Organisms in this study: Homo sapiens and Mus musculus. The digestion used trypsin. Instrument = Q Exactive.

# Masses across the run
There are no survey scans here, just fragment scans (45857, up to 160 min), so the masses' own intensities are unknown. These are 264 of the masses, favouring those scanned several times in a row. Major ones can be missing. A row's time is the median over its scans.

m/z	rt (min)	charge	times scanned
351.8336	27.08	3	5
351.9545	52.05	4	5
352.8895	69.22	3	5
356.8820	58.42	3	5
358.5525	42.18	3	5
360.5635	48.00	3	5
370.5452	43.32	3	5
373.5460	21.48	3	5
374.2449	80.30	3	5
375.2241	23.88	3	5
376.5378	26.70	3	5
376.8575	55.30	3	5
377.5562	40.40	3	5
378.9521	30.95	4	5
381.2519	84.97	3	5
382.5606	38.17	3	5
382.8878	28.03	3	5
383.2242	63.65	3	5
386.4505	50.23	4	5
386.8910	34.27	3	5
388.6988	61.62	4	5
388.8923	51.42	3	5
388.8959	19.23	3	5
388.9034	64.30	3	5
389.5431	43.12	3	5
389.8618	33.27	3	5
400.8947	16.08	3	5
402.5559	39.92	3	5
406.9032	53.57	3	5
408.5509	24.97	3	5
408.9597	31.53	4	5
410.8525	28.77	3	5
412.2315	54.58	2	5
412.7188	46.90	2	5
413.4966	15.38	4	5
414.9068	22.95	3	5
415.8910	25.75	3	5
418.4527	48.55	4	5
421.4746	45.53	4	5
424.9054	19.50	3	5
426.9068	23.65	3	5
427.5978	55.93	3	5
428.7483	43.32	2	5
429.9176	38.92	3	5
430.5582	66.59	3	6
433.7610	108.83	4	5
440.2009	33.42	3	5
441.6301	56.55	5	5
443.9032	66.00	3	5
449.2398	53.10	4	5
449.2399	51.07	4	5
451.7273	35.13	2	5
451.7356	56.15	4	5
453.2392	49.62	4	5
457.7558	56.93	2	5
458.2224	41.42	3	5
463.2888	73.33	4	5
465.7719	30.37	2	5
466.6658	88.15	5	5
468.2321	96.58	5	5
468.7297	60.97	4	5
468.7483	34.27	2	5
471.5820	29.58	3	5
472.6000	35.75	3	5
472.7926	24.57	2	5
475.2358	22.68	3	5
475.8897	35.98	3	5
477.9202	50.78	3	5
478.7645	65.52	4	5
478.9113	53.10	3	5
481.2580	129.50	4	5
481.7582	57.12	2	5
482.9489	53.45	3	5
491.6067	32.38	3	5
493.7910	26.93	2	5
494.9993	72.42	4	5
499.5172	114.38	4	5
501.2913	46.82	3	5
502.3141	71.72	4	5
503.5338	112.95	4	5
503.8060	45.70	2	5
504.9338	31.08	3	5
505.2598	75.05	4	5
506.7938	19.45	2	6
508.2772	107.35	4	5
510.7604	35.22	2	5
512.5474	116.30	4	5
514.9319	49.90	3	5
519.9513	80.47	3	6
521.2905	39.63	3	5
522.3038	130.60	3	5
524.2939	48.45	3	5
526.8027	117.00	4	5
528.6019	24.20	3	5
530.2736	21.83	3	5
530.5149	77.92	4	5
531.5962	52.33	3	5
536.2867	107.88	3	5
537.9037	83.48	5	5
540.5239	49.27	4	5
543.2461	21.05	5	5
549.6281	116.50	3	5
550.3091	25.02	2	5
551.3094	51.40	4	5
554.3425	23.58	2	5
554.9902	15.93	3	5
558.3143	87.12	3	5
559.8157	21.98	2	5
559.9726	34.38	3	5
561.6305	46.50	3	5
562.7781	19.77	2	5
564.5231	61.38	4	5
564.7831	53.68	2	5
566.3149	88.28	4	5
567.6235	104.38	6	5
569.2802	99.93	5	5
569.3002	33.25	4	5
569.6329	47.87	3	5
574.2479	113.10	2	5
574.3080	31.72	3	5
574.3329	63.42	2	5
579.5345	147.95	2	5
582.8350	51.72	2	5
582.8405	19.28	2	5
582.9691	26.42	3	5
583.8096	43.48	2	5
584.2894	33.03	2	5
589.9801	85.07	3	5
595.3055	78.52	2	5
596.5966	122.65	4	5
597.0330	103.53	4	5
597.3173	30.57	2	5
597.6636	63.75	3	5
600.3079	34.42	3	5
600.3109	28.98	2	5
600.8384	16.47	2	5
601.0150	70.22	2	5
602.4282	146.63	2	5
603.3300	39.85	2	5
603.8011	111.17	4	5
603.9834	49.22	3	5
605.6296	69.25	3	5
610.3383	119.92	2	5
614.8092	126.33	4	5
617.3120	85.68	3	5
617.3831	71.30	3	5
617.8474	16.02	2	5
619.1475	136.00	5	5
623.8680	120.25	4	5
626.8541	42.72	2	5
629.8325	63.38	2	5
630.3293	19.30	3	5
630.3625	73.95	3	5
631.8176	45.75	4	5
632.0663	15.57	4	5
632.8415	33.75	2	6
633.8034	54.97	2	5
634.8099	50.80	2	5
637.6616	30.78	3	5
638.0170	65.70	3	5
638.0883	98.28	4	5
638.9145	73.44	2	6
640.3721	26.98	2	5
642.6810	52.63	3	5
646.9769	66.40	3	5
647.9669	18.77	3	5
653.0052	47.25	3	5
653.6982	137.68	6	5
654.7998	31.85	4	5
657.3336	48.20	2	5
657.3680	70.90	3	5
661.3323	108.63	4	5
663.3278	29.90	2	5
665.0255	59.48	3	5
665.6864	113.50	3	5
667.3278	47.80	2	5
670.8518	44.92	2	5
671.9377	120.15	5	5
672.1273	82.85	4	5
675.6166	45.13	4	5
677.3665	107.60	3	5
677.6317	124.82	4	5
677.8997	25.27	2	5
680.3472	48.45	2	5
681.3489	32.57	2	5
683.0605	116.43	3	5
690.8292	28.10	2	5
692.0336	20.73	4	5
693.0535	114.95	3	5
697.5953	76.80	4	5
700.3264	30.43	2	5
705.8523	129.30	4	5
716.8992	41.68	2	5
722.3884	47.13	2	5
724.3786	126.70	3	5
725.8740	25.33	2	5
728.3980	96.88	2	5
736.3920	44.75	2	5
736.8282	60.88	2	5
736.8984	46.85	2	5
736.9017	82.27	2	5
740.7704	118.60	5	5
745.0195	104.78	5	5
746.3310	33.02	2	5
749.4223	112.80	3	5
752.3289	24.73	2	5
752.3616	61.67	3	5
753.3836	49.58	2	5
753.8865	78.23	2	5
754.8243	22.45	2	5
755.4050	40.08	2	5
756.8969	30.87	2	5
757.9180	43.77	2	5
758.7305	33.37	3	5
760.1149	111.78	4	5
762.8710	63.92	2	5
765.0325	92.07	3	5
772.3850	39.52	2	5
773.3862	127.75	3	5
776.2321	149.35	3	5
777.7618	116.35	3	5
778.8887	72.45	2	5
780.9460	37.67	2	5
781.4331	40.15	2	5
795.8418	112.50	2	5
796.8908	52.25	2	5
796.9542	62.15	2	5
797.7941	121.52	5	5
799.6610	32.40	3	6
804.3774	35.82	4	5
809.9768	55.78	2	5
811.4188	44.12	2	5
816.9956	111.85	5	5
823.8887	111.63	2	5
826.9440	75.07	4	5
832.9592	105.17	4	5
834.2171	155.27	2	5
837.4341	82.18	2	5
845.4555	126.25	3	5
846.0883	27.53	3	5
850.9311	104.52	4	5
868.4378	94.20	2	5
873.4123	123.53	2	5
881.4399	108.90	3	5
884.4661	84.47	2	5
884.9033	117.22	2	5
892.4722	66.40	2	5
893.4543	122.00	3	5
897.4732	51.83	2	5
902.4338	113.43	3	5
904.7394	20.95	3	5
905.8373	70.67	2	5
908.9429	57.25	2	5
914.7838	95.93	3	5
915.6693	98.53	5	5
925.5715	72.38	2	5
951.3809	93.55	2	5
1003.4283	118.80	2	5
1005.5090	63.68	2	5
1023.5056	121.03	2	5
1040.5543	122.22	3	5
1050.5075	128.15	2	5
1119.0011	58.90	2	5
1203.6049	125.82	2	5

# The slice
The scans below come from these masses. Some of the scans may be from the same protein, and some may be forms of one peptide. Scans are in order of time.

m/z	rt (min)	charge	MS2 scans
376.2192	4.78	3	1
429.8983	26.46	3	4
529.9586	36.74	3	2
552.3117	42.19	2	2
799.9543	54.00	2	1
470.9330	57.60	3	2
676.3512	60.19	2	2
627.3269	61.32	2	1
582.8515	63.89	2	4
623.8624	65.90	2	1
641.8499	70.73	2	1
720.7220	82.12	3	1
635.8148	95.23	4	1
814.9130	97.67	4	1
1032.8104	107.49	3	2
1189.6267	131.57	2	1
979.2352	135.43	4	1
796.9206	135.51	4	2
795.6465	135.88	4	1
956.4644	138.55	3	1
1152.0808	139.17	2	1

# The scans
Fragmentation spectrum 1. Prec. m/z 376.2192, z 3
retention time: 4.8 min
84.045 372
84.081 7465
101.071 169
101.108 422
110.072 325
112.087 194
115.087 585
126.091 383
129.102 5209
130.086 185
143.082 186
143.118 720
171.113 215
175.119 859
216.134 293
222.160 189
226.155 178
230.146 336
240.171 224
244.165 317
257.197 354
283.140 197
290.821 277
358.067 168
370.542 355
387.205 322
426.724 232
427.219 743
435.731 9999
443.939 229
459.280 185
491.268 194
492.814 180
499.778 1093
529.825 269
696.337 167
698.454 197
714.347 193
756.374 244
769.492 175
ID: KKPGQEGARR
Match confidence: high, 99%
Other candidates: nothing close
Protein: Small ribosomal subunit protein uS9m (MRPS9, P82933)
Peak identities:
84.045  E-H2O immonium
84.081  K-NH3 immonium
101.071  Q immonium
101.108  a(1)
112.087  R-NH3 immonium
129.102  b(2)++
175.119  y(1)
226.155  internal KP
230.146  y(4)++
240.171  b(2)-NH3
257.197  b(2)
283.140  internal PGQ
290.821  y(8)+++
370.542  precursor-NH3+++
387.205  y(7)++
426.724  y(8)-H2O++
427.219  y(8)-NH3++
435.731  y(8)++
459.280  y(4)
491.268  y(9)-NH3++
499.778  y(9)++
756.374  y(7)-NH3

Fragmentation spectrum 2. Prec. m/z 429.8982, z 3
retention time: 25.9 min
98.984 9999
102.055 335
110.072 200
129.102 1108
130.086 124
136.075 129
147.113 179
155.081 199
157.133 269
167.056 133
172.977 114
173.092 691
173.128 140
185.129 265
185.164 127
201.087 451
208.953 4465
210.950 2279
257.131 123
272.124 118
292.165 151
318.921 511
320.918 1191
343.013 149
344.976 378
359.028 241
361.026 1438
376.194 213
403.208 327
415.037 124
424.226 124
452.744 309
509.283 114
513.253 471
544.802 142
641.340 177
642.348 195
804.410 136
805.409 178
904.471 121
ID: AEAIVYKHGSGR
Match confidence: fairly high, 90%
Other candidates: nothing close
Protein: Small ribosomal subunit protein uS9m (MRPS9, P82933)
Peak identities:
102.055  E immonium
110.072  H immonium
136.075  Y immonium
173.092  a(2)
201.087  b(2)
257.131  y(5)++
272.124  b(3)
376.194  y(4)
424.226  precursor-NH3+++
513.253  y(5)
804.410  y(7)

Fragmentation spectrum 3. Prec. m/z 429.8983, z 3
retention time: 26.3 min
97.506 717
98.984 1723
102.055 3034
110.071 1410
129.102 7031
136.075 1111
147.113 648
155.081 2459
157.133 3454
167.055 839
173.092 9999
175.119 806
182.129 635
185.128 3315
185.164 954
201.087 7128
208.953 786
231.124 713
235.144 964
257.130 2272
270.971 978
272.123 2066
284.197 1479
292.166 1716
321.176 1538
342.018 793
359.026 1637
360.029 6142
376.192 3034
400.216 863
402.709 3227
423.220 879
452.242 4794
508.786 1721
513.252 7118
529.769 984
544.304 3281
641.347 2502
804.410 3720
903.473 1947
Same precursor as scan 2 and at about the same time. Recurring here: that scan's b(2), b(3), y(4), y(5), y(5)++ and y(7).
ID: AEAIVYKHGSGR
Match confidence: high, 99%
Other candidates: nothing close
Protein: Small ribosomal subunit protein uS9m (MRPS9, P82933)
Peak identities:
102.055  E immonium
110.071  H immonium
136.075  Y immonium
157.133  internal AI-CO
173.092  a(2)
175.119  y(1)
185.128  internal AI
201.087  b(2)
257.130  y(5)++
272.123  b(3)
284.197  internal AIV
292.166  internal YK
321.176  y(6)++
376.192  y(4)
402.709  y(7)++
452.242  y(8)++
508.786  y(9)++
513.252  y(5)
544.304  y(10)++
641.347  y(6)
804.410  y(7)
903.473  y(8)

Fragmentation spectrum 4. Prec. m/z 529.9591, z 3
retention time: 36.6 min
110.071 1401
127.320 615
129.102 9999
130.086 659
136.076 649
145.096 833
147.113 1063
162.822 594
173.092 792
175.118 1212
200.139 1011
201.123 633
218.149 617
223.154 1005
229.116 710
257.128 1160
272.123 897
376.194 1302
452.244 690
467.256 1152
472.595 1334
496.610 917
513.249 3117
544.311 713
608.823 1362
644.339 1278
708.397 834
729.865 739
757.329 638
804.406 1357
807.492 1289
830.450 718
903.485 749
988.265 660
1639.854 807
Compared with scan 3, the neutral mass is about 300.18 Da heavier. Recurring here: scan 3's y(1), y(4), y(5), y(5)++, y(7), y(8), y(8)++ and y(10)++.
ID: TAKAEAIVYKHGSGR
Match confidence: high, 99%
Other candidates: nothing close
Protein: Small ribosomal subunit protein uS9m (MRPS9, P82933)
Peak identities:
110.071  H immonium
136.076  Y immonium
145.096  a(2)
173.092  b(2)
175.118  y(1)
200.139  internal AK
257.128  y(5)++
272.123  internal AEA
376.194  y(4)
452.244  y(8)++
472.595  y(13)+++
513.249  y(5)
544.311  y(10)++
608.823  y(11)++
644.339  y(12)++
708.397  y(13)++
804.406  y(7)
903.485  y(8)

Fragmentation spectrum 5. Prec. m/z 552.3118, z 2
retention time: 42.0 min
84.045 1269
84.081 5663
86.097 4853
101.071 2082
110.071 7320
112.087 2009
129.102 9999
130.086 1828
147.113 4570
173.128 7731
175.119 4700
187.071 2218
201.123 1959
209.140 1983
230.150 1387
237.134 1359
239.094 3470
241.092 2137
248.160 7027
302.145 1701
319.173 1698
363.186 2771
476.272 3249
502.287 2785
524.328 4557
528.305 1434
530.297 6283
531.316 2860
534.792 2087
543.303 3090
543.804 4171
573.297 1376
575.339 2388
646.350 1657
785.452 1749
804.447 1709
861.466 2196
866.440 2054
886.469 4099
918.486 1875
ID: TVTRDVIGSR
Match confidence: high, 99%
Other candidates: nothing close
Protein: Small ribosomal subunit protein uS9m (MRPS9, P82933)
Peak identities:
86.097  L/I immonium
112.087  R-NH3 immonium
173.128  a(2)
175.119  y(1)
201.123  b(2)
302.145  y(3)-NH3
319.173  y(3)
543.303  precursor-H2O++
543.804  precursor-NH3++
573.297  b(5)
646.350  y(6)
785.452  b(7)
886.469  y(8)-NH3
Likely co-fragmented peptide: ADGGTQVIDTK [z=2] - y(1) 147.113, b(2) 187.071, y(2) 248.160, y(3) 363.186, y(4) 476.272, y(5) 575.339, y(7) 804.447, y(8) 861.466, y(9) 918.486

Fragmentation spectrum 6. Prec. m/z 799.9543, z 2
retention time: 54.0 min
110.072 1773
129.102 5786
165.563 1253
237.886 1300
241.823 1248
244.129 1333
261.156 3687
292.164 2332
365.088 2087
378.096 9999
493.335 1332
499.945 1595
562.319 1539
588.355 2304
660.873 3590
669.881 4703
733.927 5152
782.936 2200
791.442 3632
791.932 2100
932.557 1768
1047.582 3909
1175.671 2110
ID: LFYKQQKFN[Deamidated]LLR
Match confidence: very low, 35%
Other candidates: LFYKQ[Deamidated]QKFNLLR - very low, 15%; LFYKQQ[Deamidated]KFNLLR - very low, 10%
Positional isomers that this scan does not fully resolve.
Protein: THO complex subunit 2 (THOC2, Q8NI27), if the peptide is right
Peak identities, assuming the first:
261.156  b(2)
588.355  y(9)++
669.881  y(10)++
791.442  precursor-NH3++
1047.582  y(8)
1175.671  y(9)

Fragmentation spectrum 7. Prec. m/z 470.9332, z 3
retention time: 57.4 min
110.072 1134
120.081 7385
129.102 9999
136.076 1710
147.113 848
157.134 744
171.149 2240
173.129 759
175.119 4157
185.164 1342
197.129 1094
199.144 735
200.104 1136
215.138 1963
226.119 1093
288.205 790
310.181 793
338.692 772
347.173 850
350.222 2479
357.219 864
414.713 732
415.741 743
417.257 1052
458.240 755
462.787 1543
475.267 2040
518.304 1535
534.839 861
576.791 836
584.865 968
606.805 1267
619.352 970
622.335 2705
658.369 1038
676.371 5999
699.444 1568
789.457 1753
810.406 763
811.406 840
ID: KAQFFLGTTNKR
Match confidence: high, 99%
Other candidates: nothing close
Protein: Armadillo repeat-containing protein 1 (ARMC1, Q9NVT9)
Peak identities:
120.081  F immonium
175.119  y(1)
200.104  internal AQ
310.181  y(5)++
338.692  y(6)++
347.173  internal AQF
417.257  y(3)
458.240  b(4)-NH3
475.267  b(4)
518.304  y(4)
619.352  y(5)
622.335  b(5)
658.369  y(6)-H2O
676.371  y(6)
789.457  y(7)

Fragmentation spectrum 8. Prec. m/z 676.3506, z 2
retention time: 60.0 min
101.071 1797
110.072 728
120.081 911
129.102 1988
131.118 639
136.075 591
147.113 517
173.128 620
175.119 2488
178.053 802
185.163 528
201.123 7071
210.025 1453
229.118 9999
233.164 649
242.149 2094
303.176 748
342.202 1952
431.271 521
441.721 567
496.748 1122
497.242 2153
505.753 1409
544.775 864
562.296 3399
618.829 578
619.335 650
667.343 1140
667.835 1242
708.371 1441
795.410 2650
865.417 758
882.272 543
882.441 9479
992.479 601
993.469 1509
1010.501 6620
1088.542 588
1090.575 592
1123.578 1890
ID: DLLQSSYNKQR
Match confidence: high, 99%
Other candidates: nothing close
Protein: Small ribosomal subunit protein mS29 (DAP3, P51398)
Peak identities:
101.071  Q immonium
136.075  Y immonium
175.119  y(1)
201.123  a(2)
229.118  b(2)
242.149  internal LQ
303.176  y(2)
342.202  b(3)
431.271  y(3)
441.721  y(7)++
496.748  y(8)-H2O++
497.242  y(8)-NH3++
505.753  y(8)++
562.296  y(9)++
618.829  y(10)++
619.335  y(10)++ iso1
667.343  precursor-H2O++
667.835  precursor-NH3++
708.371  y(5)
795.410  y(6)
865.417  y(7)-NH3
882.441  y(7)
992.479  y(8)-H2O
993.469  y(8)-NH3
1010.501  y(8)
1123.578  y(9)

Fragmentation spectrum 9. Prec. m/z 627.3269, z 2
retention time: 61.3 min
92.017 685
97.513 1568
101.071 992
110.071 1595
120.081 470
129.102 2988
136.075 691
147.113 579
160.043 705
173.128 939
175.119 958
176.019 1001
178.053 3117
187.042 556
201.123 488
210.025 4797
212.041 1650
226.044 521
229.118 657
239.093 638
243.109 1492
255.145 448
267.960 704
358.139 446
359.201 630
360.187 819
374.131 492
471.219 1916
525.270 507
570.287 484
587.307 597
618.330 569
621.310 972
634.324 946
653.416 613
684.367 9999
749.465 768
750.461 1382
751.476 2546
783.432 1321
ID: LDNQVPVESPR
Match confidence: high, 99%
Other candidates: nothing close
Protein: Small ribosomal subunit protein mS29 (DAP3, P51398)
Peak identities:
101.071  Q immonium
175.119  y(1)
201.123  a(2)
229.118  b(2)
255.145  y(2)-NH3
359.201  y(3)
471.219  b(4)
570.287  b(5)
587.307  y(5)
618.330  precursor-H2O++
684.367  y(6)
783.432  y(7)

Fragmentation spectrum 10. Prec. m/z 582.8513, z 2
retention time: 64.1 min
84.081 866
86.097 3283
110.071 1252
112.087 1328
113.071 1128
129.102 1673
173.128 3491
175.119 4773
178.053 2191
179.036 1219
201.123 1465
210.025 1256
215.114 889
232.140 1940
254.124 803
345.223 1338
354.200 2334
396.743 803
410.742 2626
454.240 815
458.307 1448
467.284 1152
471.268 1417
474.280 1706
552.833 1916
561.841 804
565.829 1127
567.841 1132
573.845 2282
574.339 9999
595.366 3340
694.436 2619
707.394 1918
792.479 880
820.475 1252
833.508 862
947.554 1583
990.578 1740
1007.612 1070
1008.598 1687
ID: SLNRVHLLGR
Match confidence: high, 99%
Other candidates: nothing close
Protein: Single-stranded DNA-binding protein, mitochondrial (SSBP1, Q04837)
Peak identities:
86.097  L/I immonium
110.071  H immonium
112.087  R-NH3 immonium
173.128  a(2)
175.119  y(1)
201.123  b(2)
215.114  y(2)-NH3
232.140  y(2)
345.223  y(3)
354.200  b(6)++
410.742  b(7)++
454.240  b(4)-NH3
458.307  y(4)
467.284  b(8)++
471.268  b(4)
474.280  y(8)-NH3++
573.845  precursor-H2O++
574.339  precursor-NH3++
595.366  y(5)
694.436  y(6)
707.394  b(6)
792.479  a(7)
820.475  b(7)
833.508  y(7)-NH3
947.554  y(8)-NH3
990.578  b(9)

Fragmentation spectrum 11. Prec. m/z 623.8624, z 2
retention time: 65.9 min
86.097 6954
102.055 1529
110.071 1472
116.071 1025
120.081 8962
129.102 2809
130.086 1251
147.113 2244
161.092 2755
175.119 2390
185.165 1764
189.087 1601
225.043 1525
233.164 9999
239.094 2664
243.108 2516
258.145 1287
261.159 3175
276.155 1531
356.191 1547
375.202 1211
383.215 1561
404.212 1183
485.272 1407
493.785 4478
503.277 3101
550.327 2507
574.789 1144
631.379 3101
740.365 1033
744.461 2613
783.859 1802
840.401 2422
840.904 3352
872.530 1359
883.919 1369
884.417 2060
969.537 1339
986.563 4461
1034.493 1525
ID: FLNQIKVQEK
Match confidence: high, 99%
Other candidates: nothing close
Protein: Small ribosomal subunit protein mS29 (DAP3, P51398)
Peak identities:
86.097  L/I immonium
102.055  E immonium
120.081  F immonium
129.102  y(1)-H2O
130.086  y(1)-NH3
147.113  y(1)
233.164  a(2)
243.108  internal NQ
258.145  y(2)-H2O
261.159  b(2)
276.155  y(2)
356.191  internal LNQ
375.202  b(3)
404.212  y(3)
485.272  y(4)-H2O
493.785  y(8)++
503.277  y(4)
550.327  y(9)++
631.379  y(5)
744.461  y(6)
969.537  y(8)-NH3
986.563  y(8)

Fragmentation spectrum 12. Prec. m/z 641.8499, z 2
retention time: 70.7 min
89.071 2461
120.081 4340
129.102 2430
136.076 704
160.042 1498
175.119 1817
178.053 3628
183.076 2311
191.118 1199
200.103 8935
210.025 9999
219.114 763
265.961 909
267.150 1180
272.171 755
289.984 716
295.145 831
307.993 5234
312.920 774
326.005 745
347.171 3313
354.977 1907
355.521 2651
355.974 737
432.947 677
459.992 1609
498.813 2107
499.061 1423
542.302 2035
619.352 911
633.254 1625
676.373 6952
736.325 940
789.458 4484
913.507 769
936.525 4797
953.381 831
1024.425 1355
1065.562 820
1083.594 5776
Compared with scan 7, the neutral mass is about 128.09 Da lighter. The peaks in common include scan 7's y(1), y(5), y(6) and y(7). Shifted by that mass: that scan's b(4) to 347.171 (b(3) here).
ID: AQFFLGTTNKR
Match confidence: high, 99%
Other candidates: nothing close
Protein: Armadillo repeat-containing protein 1 (ARMC1, Q9NVT9)
Peak identities:
120.081  F immonium
175.119  y(1)
183.076  b(2)-NH3
200.103  b(2)
267.150  internal FF-CO
295.145  internal FF
347.171  b(3)
542.302  y(9)++
619.352  y(5)
676.373  y(6)
789.458  y(7)
936.525  y(8)
1083.594  y(9)

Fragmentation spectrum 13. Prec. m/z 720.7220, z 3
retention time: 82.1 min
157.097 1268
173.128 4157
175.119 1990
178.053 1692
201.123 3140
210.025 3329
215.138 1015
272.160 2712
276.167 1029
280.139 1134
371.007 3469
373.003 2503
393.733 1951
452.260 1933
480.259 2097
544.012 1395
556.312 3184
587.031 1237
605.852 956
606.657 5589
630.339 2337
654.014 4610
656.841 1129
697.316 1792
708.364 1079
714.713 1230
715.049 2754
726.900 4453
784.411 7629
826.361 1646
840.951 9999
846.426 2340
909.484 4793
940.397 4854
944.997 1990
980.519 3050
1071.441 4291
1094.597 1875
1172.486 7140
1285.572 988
ID: SIAAHLDNQVPVESPRAISR
Match confidence: high, 99%
Other candidates: nothing close
Protein: Small ribosomal subunit protein mS29 (DAP3, P51398)
Peak identities:
173.128  a(2)
175.119  y(1)
201.123  b(2)
272.160  b(3)
280.139  internal AAH
393.733  y(7)++
452.260  a(5)
480.259  b(5)
556.312  y(10)++
605.852  y(11)++
630.339  y(17)+++
654.014  y(18)+++
708.364  b(7)
714.713  precursor-H2O+++
715.049  precursor-NH3+++
726.900  y(13)++
784.411  y(14)++
840.951  y(15)++
909.484  y(16)++
944.997  y(17)++
980.519  y(18)++
1094.597  y(10)-NH3

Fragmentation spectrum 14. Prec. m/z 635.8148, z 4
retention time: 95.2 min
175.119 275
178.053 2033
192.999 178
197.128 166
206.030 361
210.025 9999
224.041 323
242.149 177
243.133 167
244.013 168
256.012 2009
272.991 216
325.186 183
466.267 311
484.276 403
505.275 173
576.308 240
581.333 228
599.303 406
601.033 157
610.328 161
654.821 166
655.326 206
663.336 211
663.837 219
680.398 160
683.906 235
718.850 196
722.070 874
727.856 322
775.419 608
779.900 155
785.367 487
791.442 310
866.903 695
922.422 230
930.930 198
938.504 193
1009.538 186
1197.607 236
ID: QLIEPVQYDEQGMAFSKSEGKR
Match confidence: high, 99%
Other candidates: nothing close
Protein: Small ribosomal subunit protein uS9m (MRPS9, P82933)
Peak identities:
175.119  y(1)
242.149  b(2)
325.186  internal PVQ
466.267  b(4)-H2O
484.276  b(4)
505.275  y(9)++
576.308  y(5)
581.333  b(5)
599.303  y(11)++
654.821  y(12)-NH3++
655.326  y(12)-NH3++ iso1
663.336  y(12)++
663.837  y(12)++ iso1
680.398  b(6)
718.850  y(13)-H2O++
727.856  y(13)++
785.367  y(14)++
791.442  y(7)
866.903  y(15)++
922.422  y(16)-NH3++
930.930  y(16)++
938.504  y(8)
1009.538  y(9)
1197.607  y(11)

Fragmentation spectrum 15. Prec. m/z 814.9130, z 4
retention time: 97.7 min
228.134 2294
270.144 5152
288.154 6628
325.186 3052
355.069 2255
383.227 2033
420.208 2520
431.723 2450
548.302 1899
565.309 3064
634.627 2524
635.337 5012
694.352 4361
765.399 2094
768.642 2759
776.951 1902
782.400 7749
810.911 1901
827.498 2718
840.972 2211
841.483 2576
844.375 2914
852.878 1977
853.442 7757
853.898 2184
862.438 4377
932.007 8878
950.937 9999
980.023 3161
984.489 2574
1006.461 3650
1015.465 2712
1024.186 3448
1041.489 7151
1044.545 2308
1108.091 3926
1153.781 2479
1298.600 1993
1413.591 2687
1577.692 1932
ID: SVTLESKKQLIEPVQYDEQGMAFSKSEGK
Match confidence: high, 99%
Other candidates: nothing close
Protein: Small ribosomal subunit protein uS9m (MRPS9, P82933)
Peak identities:
228.134  internal VQ
270.144  b(3)-H2O
288.154  b(3)
325.186  internal PVQ
383.227  b(4)-H2O
420.208  y(4)
548.302  y(5)
635.337  y(6)
776.951  b(14)++
782.400  y(7)
840.972  b(15)++
844.375  y(15)-NH3++
852.878  y(15)++
853.442  y(8)
950.937  y(17)++
980.023  b(17)++
984.489  y(9)
1006.461  y(18)-H2O++
1015.465  y(18)++
1024.186  y(27)+++
1041.489  y(10)
1044.545  b(18)++
1298.600  y(12)

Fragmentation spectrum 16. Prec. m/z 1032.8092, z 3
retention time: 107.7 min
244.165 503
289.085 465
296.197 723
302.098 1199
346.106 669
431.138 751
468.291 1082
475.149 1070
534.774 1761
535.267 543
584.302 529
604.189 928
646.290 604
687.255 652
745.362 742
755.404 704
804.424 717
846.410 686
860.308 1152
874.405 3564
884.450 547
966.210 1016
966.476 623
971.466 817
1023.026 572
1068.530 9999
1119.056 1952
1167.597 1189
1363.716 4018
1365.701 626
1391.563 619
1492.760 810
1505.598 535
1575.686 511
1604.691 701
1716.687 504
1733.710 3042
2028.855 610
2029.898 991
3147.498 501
ID: [Acetyl]-MDGEEQQPPHEANVEPVVPSEASEPVPR
Match confidence: high, 99%
Other candidates: nothing close
Protein: TraB domain-containing protein (TRABD, Q9H4I3)
Peak identities:
289.085  b(2)
296.197  internal PVV
302.098  internal DGE
346.106  b(3)
431.138  internal DGEE
468.291  y(4)
475.149  b(4)
534.774  y(10)++
584.302  y(11)++
604.189  b(5)
646.290  internal PPHEAN
755.404  y(7)
860.308  b(7)
884.450  y(8)
971.466  y(9)
1068.530  y(10)
1119.056  y(21)++
1167.597  y(11)
1363.716  y(13)
1391.563  b(12)
1492.760  y(14)
1505.598  b(13)
1716.687  b(15)-NH3
1733.710  b(15)

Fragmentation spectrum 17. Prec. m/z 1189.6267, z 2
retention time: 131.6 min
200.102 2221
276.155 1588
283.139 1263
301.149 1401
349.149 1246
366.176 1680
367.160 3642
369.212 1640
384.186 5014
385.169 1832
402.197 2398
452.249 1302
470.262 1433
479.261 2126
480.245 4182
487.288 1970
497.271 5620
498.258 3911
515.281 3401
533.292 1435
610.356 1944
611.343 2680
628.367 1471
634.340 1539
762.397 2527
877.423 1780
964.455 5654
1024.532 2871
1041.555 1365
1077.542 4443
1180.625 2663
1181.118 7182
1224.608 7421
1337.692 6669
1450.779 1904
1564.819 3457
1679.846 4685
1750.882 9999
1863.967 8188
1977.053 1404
ID: QATTIIADNIIFLSDQTKEKE
Match confidence: high, 99%
Other candidates: nothing close
Protein: Single-stranded DNA-binding protein, mitochondrial (SSBP1, Q04837)
Peak identities:
200.102  b(2)
276.155  y(2)
283.139  b(3)-H2O
301.149  b(3)
384.186  b(4)-H2O
385.169  b(4)-NH3
402.197  b(4)
487.288  a(5)
497.271  b(5)-H2O
498.258  b(5)-NH3
515.281  b(5)
533.292  y(4)
610.356  b(6)-H2O
611.343  b(6)-NH3
628.367  b(6)
634.340  y(5)
762.397  y(6)
877.423  y(7)
964.455  y(8)
1024.532  b(10)-NH3
1041.555  b(10)
1077.542  y(9)
1180.625  precursor-H2O++
1181.118  precursor-NH3++
1224.608  y(10)
1337.692  y(11)
1450.779  y(12)
1564.819  y(13)
1679.846  y(14)
1750.882  y(15)
1863.967  y(16)
1977.053  y(17)

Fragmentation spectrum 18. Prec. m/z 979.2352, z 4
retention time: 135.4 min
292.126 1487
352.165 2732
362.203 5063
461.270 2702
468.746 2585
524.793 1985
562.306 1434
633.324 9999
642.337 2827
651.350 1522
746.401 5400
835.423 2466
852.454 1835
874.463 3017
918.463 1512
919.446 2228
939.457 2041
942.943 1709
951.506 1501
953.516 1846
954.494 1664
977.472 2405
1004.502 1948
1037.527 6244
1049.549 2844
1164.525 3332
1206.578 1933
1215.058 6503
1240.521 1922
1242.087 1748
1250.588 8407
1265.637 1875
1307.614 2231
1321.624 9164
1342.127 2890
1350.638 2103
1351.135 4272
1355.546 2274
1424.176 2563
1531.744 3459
ID: QVEGKNPVTIFSLATNEMWRSGDSEVYQLGDVSQK at M+1
Match confidence: fairly high, 85%
Other candidates: nothing close
Protein: Single-stranded DNA-binding protein, mitochondrial (SSBP1, Q04837)
Peak identities:
362.203  y(3)
461.270  y(4)
468.746  b(9)-NH3++
524.793  b(10)-H2O++
633.324  y(6)
642.337  b(12)-NH3++
746.401  y(7)
835.423  b(8)-NH3
852.454  b(8)
874.463  y(8)
953.516  b(9)
977.472  y(17)++
1037.527  y(9)
1049.549  b(10)-NH3
1164.525  y(20)++
1215.058  y(21)++
1250.588  y(22)++
1265.637  y(11)
1342.127  y(24)-NH3++
1350.638  y(24)++
1351.135  y(24)++ iso1
1424.176  y(25)++

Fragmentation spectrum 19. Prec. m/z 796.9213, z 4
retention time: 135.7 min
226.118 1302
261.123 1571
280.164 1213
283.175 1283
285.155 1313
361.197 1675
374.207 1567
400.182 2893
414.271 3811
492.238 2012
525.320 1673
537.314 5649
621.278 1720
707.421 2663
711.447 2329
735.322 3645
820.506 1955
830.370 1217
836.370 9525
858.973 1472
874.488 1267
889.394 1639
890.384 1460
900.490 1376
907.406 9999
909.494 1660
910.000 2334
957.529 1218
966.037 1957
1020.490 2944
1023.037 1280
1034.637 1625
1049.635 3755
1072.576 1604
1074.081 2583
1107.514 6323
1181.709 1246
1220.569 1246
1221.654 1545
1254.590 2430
ID: VGQDPVLRQVEGKNPVTIFSLATNEMWR
Match confidence: high, 99%
Other candidates: nothing close
Protein: Single-stranded DNA-binding protein, mitochondrial (SSBP1, Q04837)
Peak identities:
285.155  b(3)
361.197  y(2)
400.182  b(4)
492.238  y(3)
621.278  y(4)
735.322  y(5)
836.370  y(6)
858.973  b(16)++
889.394  y(7)-H2O
890.384  y(7)-NH3
900.490  b(17)-H2O++
907.406  y(7)
909.494  b(17)++
910.000  b(17)++ iso1
957.529  b(18)-NH3++
966.037  b(18)++
1020.490  y(8)
1074.081  b(20)-H2O++
1107.514  y(9)
1221.654  b(11)
1254.590  y(10)

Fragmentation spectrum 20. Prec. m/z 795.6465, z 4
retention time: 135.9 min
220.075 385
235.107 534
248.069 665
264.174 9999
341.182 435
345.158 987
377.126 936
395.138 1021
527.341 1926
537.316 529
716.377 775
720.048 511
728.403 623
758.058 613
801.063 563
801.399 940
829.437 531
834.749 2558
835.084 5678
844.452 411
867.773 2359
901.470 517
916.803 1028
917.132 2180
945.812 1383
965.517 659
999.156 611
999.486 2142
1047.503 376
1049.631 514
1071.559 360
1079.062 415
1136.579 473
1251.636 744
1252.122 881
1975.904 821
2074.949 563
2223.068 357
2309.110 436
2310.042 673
ID: ALC[Carbamidomethyl]SFVTEDEVEWMRQAGLLTTDPRVR
Match confidence: fairly high, 90%
Other candidates: nothing close
Protein: Small ribosomal subunit protein uS9m (MRPS9, P82933)
Peak identities:
220.075  internal C[Carbamidomethyl]S-CO
235.107  internal SF
248.069  internal C[Carbamidomethyl]S
264.174  y(4)++
345.158  b(3)
377.126  internal C[Carbamidomethyl]SF-H2O
395.138  internal C[Carbamidomethyl]SF
527.341  y(4)
758.058  y(19)+++
801.063  y(20)+++
801.399  y(20)+++ iso1
834.749  y(21)+++
835.084  y(21)+++ iso1
844.452  y(7)
867.773  y(22)+++
916.803  y(23)+++
917.132  y(23)+++ iso1
945.812  y(24)+++
999.156  y(25)+++
1079.062  y(18)++
1136.579  y(19)++
1251.636  y(21)++

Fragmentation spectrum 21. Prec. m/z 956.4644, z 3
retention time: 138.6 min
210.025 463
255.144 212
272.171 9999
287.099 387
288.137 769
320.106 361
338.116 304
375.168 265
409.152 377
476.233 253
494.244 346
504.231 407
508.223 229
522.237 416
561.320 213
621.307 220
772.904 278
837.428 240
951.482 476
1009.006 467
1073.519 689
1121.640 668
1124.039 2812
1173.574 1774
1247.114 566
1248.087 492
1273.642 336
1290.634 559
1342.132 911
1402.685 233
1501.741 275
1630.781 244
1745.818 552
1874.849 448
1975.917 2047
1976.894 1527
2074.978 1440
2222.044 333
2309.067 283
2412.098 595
ID: ALCSFVTEDEVEWMRQAGLLTTDPR
Match confidence: fairly high, 90%
Other candidates: nothing close
Protein: Small ribosomal subunit protein uS9m (MRPS9, P82933)
Peak identities:
255.144  y(2)-NH3
272.171  y(2)
288.137  b(3)
320.106  internal CSF-H2O
338.116  internal CSF
375.168  b(4)
494.244  a(5)
504.231  b(5)-H2O
522.237  b(5)
621.307  b(6)
772.904  y(13)++
837.428  y(14)++
951.482  y(16)++
1009.006  y(17)++
1073.519  y(18)++
1124.039  y(19)++
1173.574  y(20)++
1247.114  y(21)++
1290.634  y(22)++
1342.132  y(23)++

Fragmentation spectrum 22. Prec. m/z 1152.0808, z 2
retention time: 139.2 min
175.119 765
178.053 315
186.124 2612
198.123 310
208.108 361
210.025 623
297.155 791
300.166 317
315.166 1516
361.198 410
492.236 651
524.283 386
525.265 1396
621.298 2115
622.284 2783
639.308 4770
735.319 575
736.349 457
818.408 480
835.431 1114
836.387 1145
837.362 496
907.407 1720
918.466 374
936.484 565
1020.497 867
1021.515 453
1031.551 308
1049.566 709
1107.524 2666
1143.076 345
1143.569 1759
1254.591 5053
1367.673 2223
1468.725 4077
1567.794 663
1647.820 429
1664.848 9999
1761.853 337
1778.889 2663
Relative to scan 19, the neutral mass is about 881.51 Da lighter. Recurring here: that scan's y(2), y(3), y(5), y(7), y(8), y(9) and y(10).
ID: [Gln->pyro-Glu]-QVEGKNPVTIFSLATNEMWR
Match confidence: high, 99%
Other candidates: nothing close
Protein: Single-stranded DNA-binding protein, mitochondrial (SSBP1, Q04837)
Peak identities:
175.119  y(1)
186.124  internal GK
297.155  internal EGK-H2O
300.166  internal GKN
315.166  internal EGK
361.198  y(2)
492.236  y(3)
525.265  b(5)
621.298  b(6)-H2O
622.284  b(6)-NH3
639.308  b(6)
735.319  y(5)
818.408  b(8)-NH3
835.431  b(8)
907.407  y(7)
918.466  b(9)-H2O
936.484  b(9)
1020.497  y(8)
1031.551  b(10)-H2O
1049.566  b(10)
1107.524  y(9)
1143.076  precursor-H2O++
1143.569  precursor-NH3++
1254.591  y(10)
1367.673  y(11)
1468.725  y(12)
1567.794  y(13)
1647.820  y(14)-NH3
1664.848  y(14)
1761.853  y(15)-NH3
1778.889  y(15)

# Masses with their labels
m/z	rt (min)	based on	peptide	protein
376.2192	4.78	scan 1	KKPGQEGARR	MRPS9
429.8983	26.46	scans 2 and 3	AEAIVYKHGSGR	MRPS9
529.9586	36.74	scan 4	TAKAEAIVYKHGSGR	MRPS9
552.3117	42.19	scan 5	TVTRDVIGSR	MRPS9
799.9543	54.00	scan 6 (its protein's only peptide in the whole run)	LFYKQQKFN[Deamidated]LLR (only a guess)	THOC2, if the peptide is right (rests on one peptide)
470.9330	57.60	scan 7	KAQFFLGTTNKR	ARMC1
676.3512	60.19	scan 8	DLLQSSYNKQR	DAP3
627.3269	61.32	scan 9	LDNQVPVESPR	DAP3
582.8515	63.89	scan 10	SLNRVHLLGR	SSBP1
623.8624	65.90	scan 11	FLNQIKVQEK	DAP3
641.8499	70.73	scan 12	AQFFLGTTNKR	ARMC1
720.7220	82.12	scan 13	SIAAHLDNQVPVESPRAISR	DAP3
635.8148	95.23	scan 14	QLIEPVQYDEQGMAFSKSEGKR	MRPS9
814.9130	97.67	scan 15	SVTLESKKQLIEPVQYDEQGMAFSKSEGK	MRPS9
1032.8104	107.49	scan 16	[Acetyl]-MDGEEQQPPHEANVEPVVPSEASEPVPR	TRABD
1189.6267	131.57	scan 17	QATTIIADNIIFLSDQTKEKE	SSBP1
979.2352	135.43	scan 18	QVEGKNPVTIFSLATNEMWRSGDSEVYQLGDVSQK at M+1	SSBP1
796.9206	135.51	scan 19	VGQDPVLRQVEGKNPVTIFSLATNEMWR	SSBP1
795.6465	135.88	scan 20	ALC[Carbamidomethyl]SFVTEDEVEWMRQAGLLTTDPRVR	MRPS9
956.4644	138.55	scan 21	ALCSFVTEDEVEWMRQAGLLTTDPR	MRPS9
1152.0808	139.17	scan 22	[Gln->pyro-Glu]-QVEGKNPVTIFSLATNEMWR	SSBP1

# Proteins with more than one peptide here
- Scans 1, 2, 3, 4, 5, 14, 15, 20 and 21: 8 peptides of Small ribosomal subunit protein uS9m (MRPS9, P82933). These scans cover residues 189-198, 247-276, 278-292, 351-377 and 380-389 of its 396 residues.
- Scans 7 and 12: 2 peptides of Armadillo repeat-containing protein 1 (ARMC1, Q9NVT9). These scans cover residues 130-141 of its 282 residues.
- Scans 8, 9, 11 and 13: 4 peptides of Small ribosomal subunit protein mS29 (DAP3, P51398). These scans cover residues 31-50, 167-177 and 198-207 of its 398 residues.
- Scans 10, 17, 18, 19 and 22: 5 peptides of Single-stranded DNA-binding protein, mitochondrial (SSBP1, Q04837). These scans cover residues 29-81 and 128-148 of its 148 residues.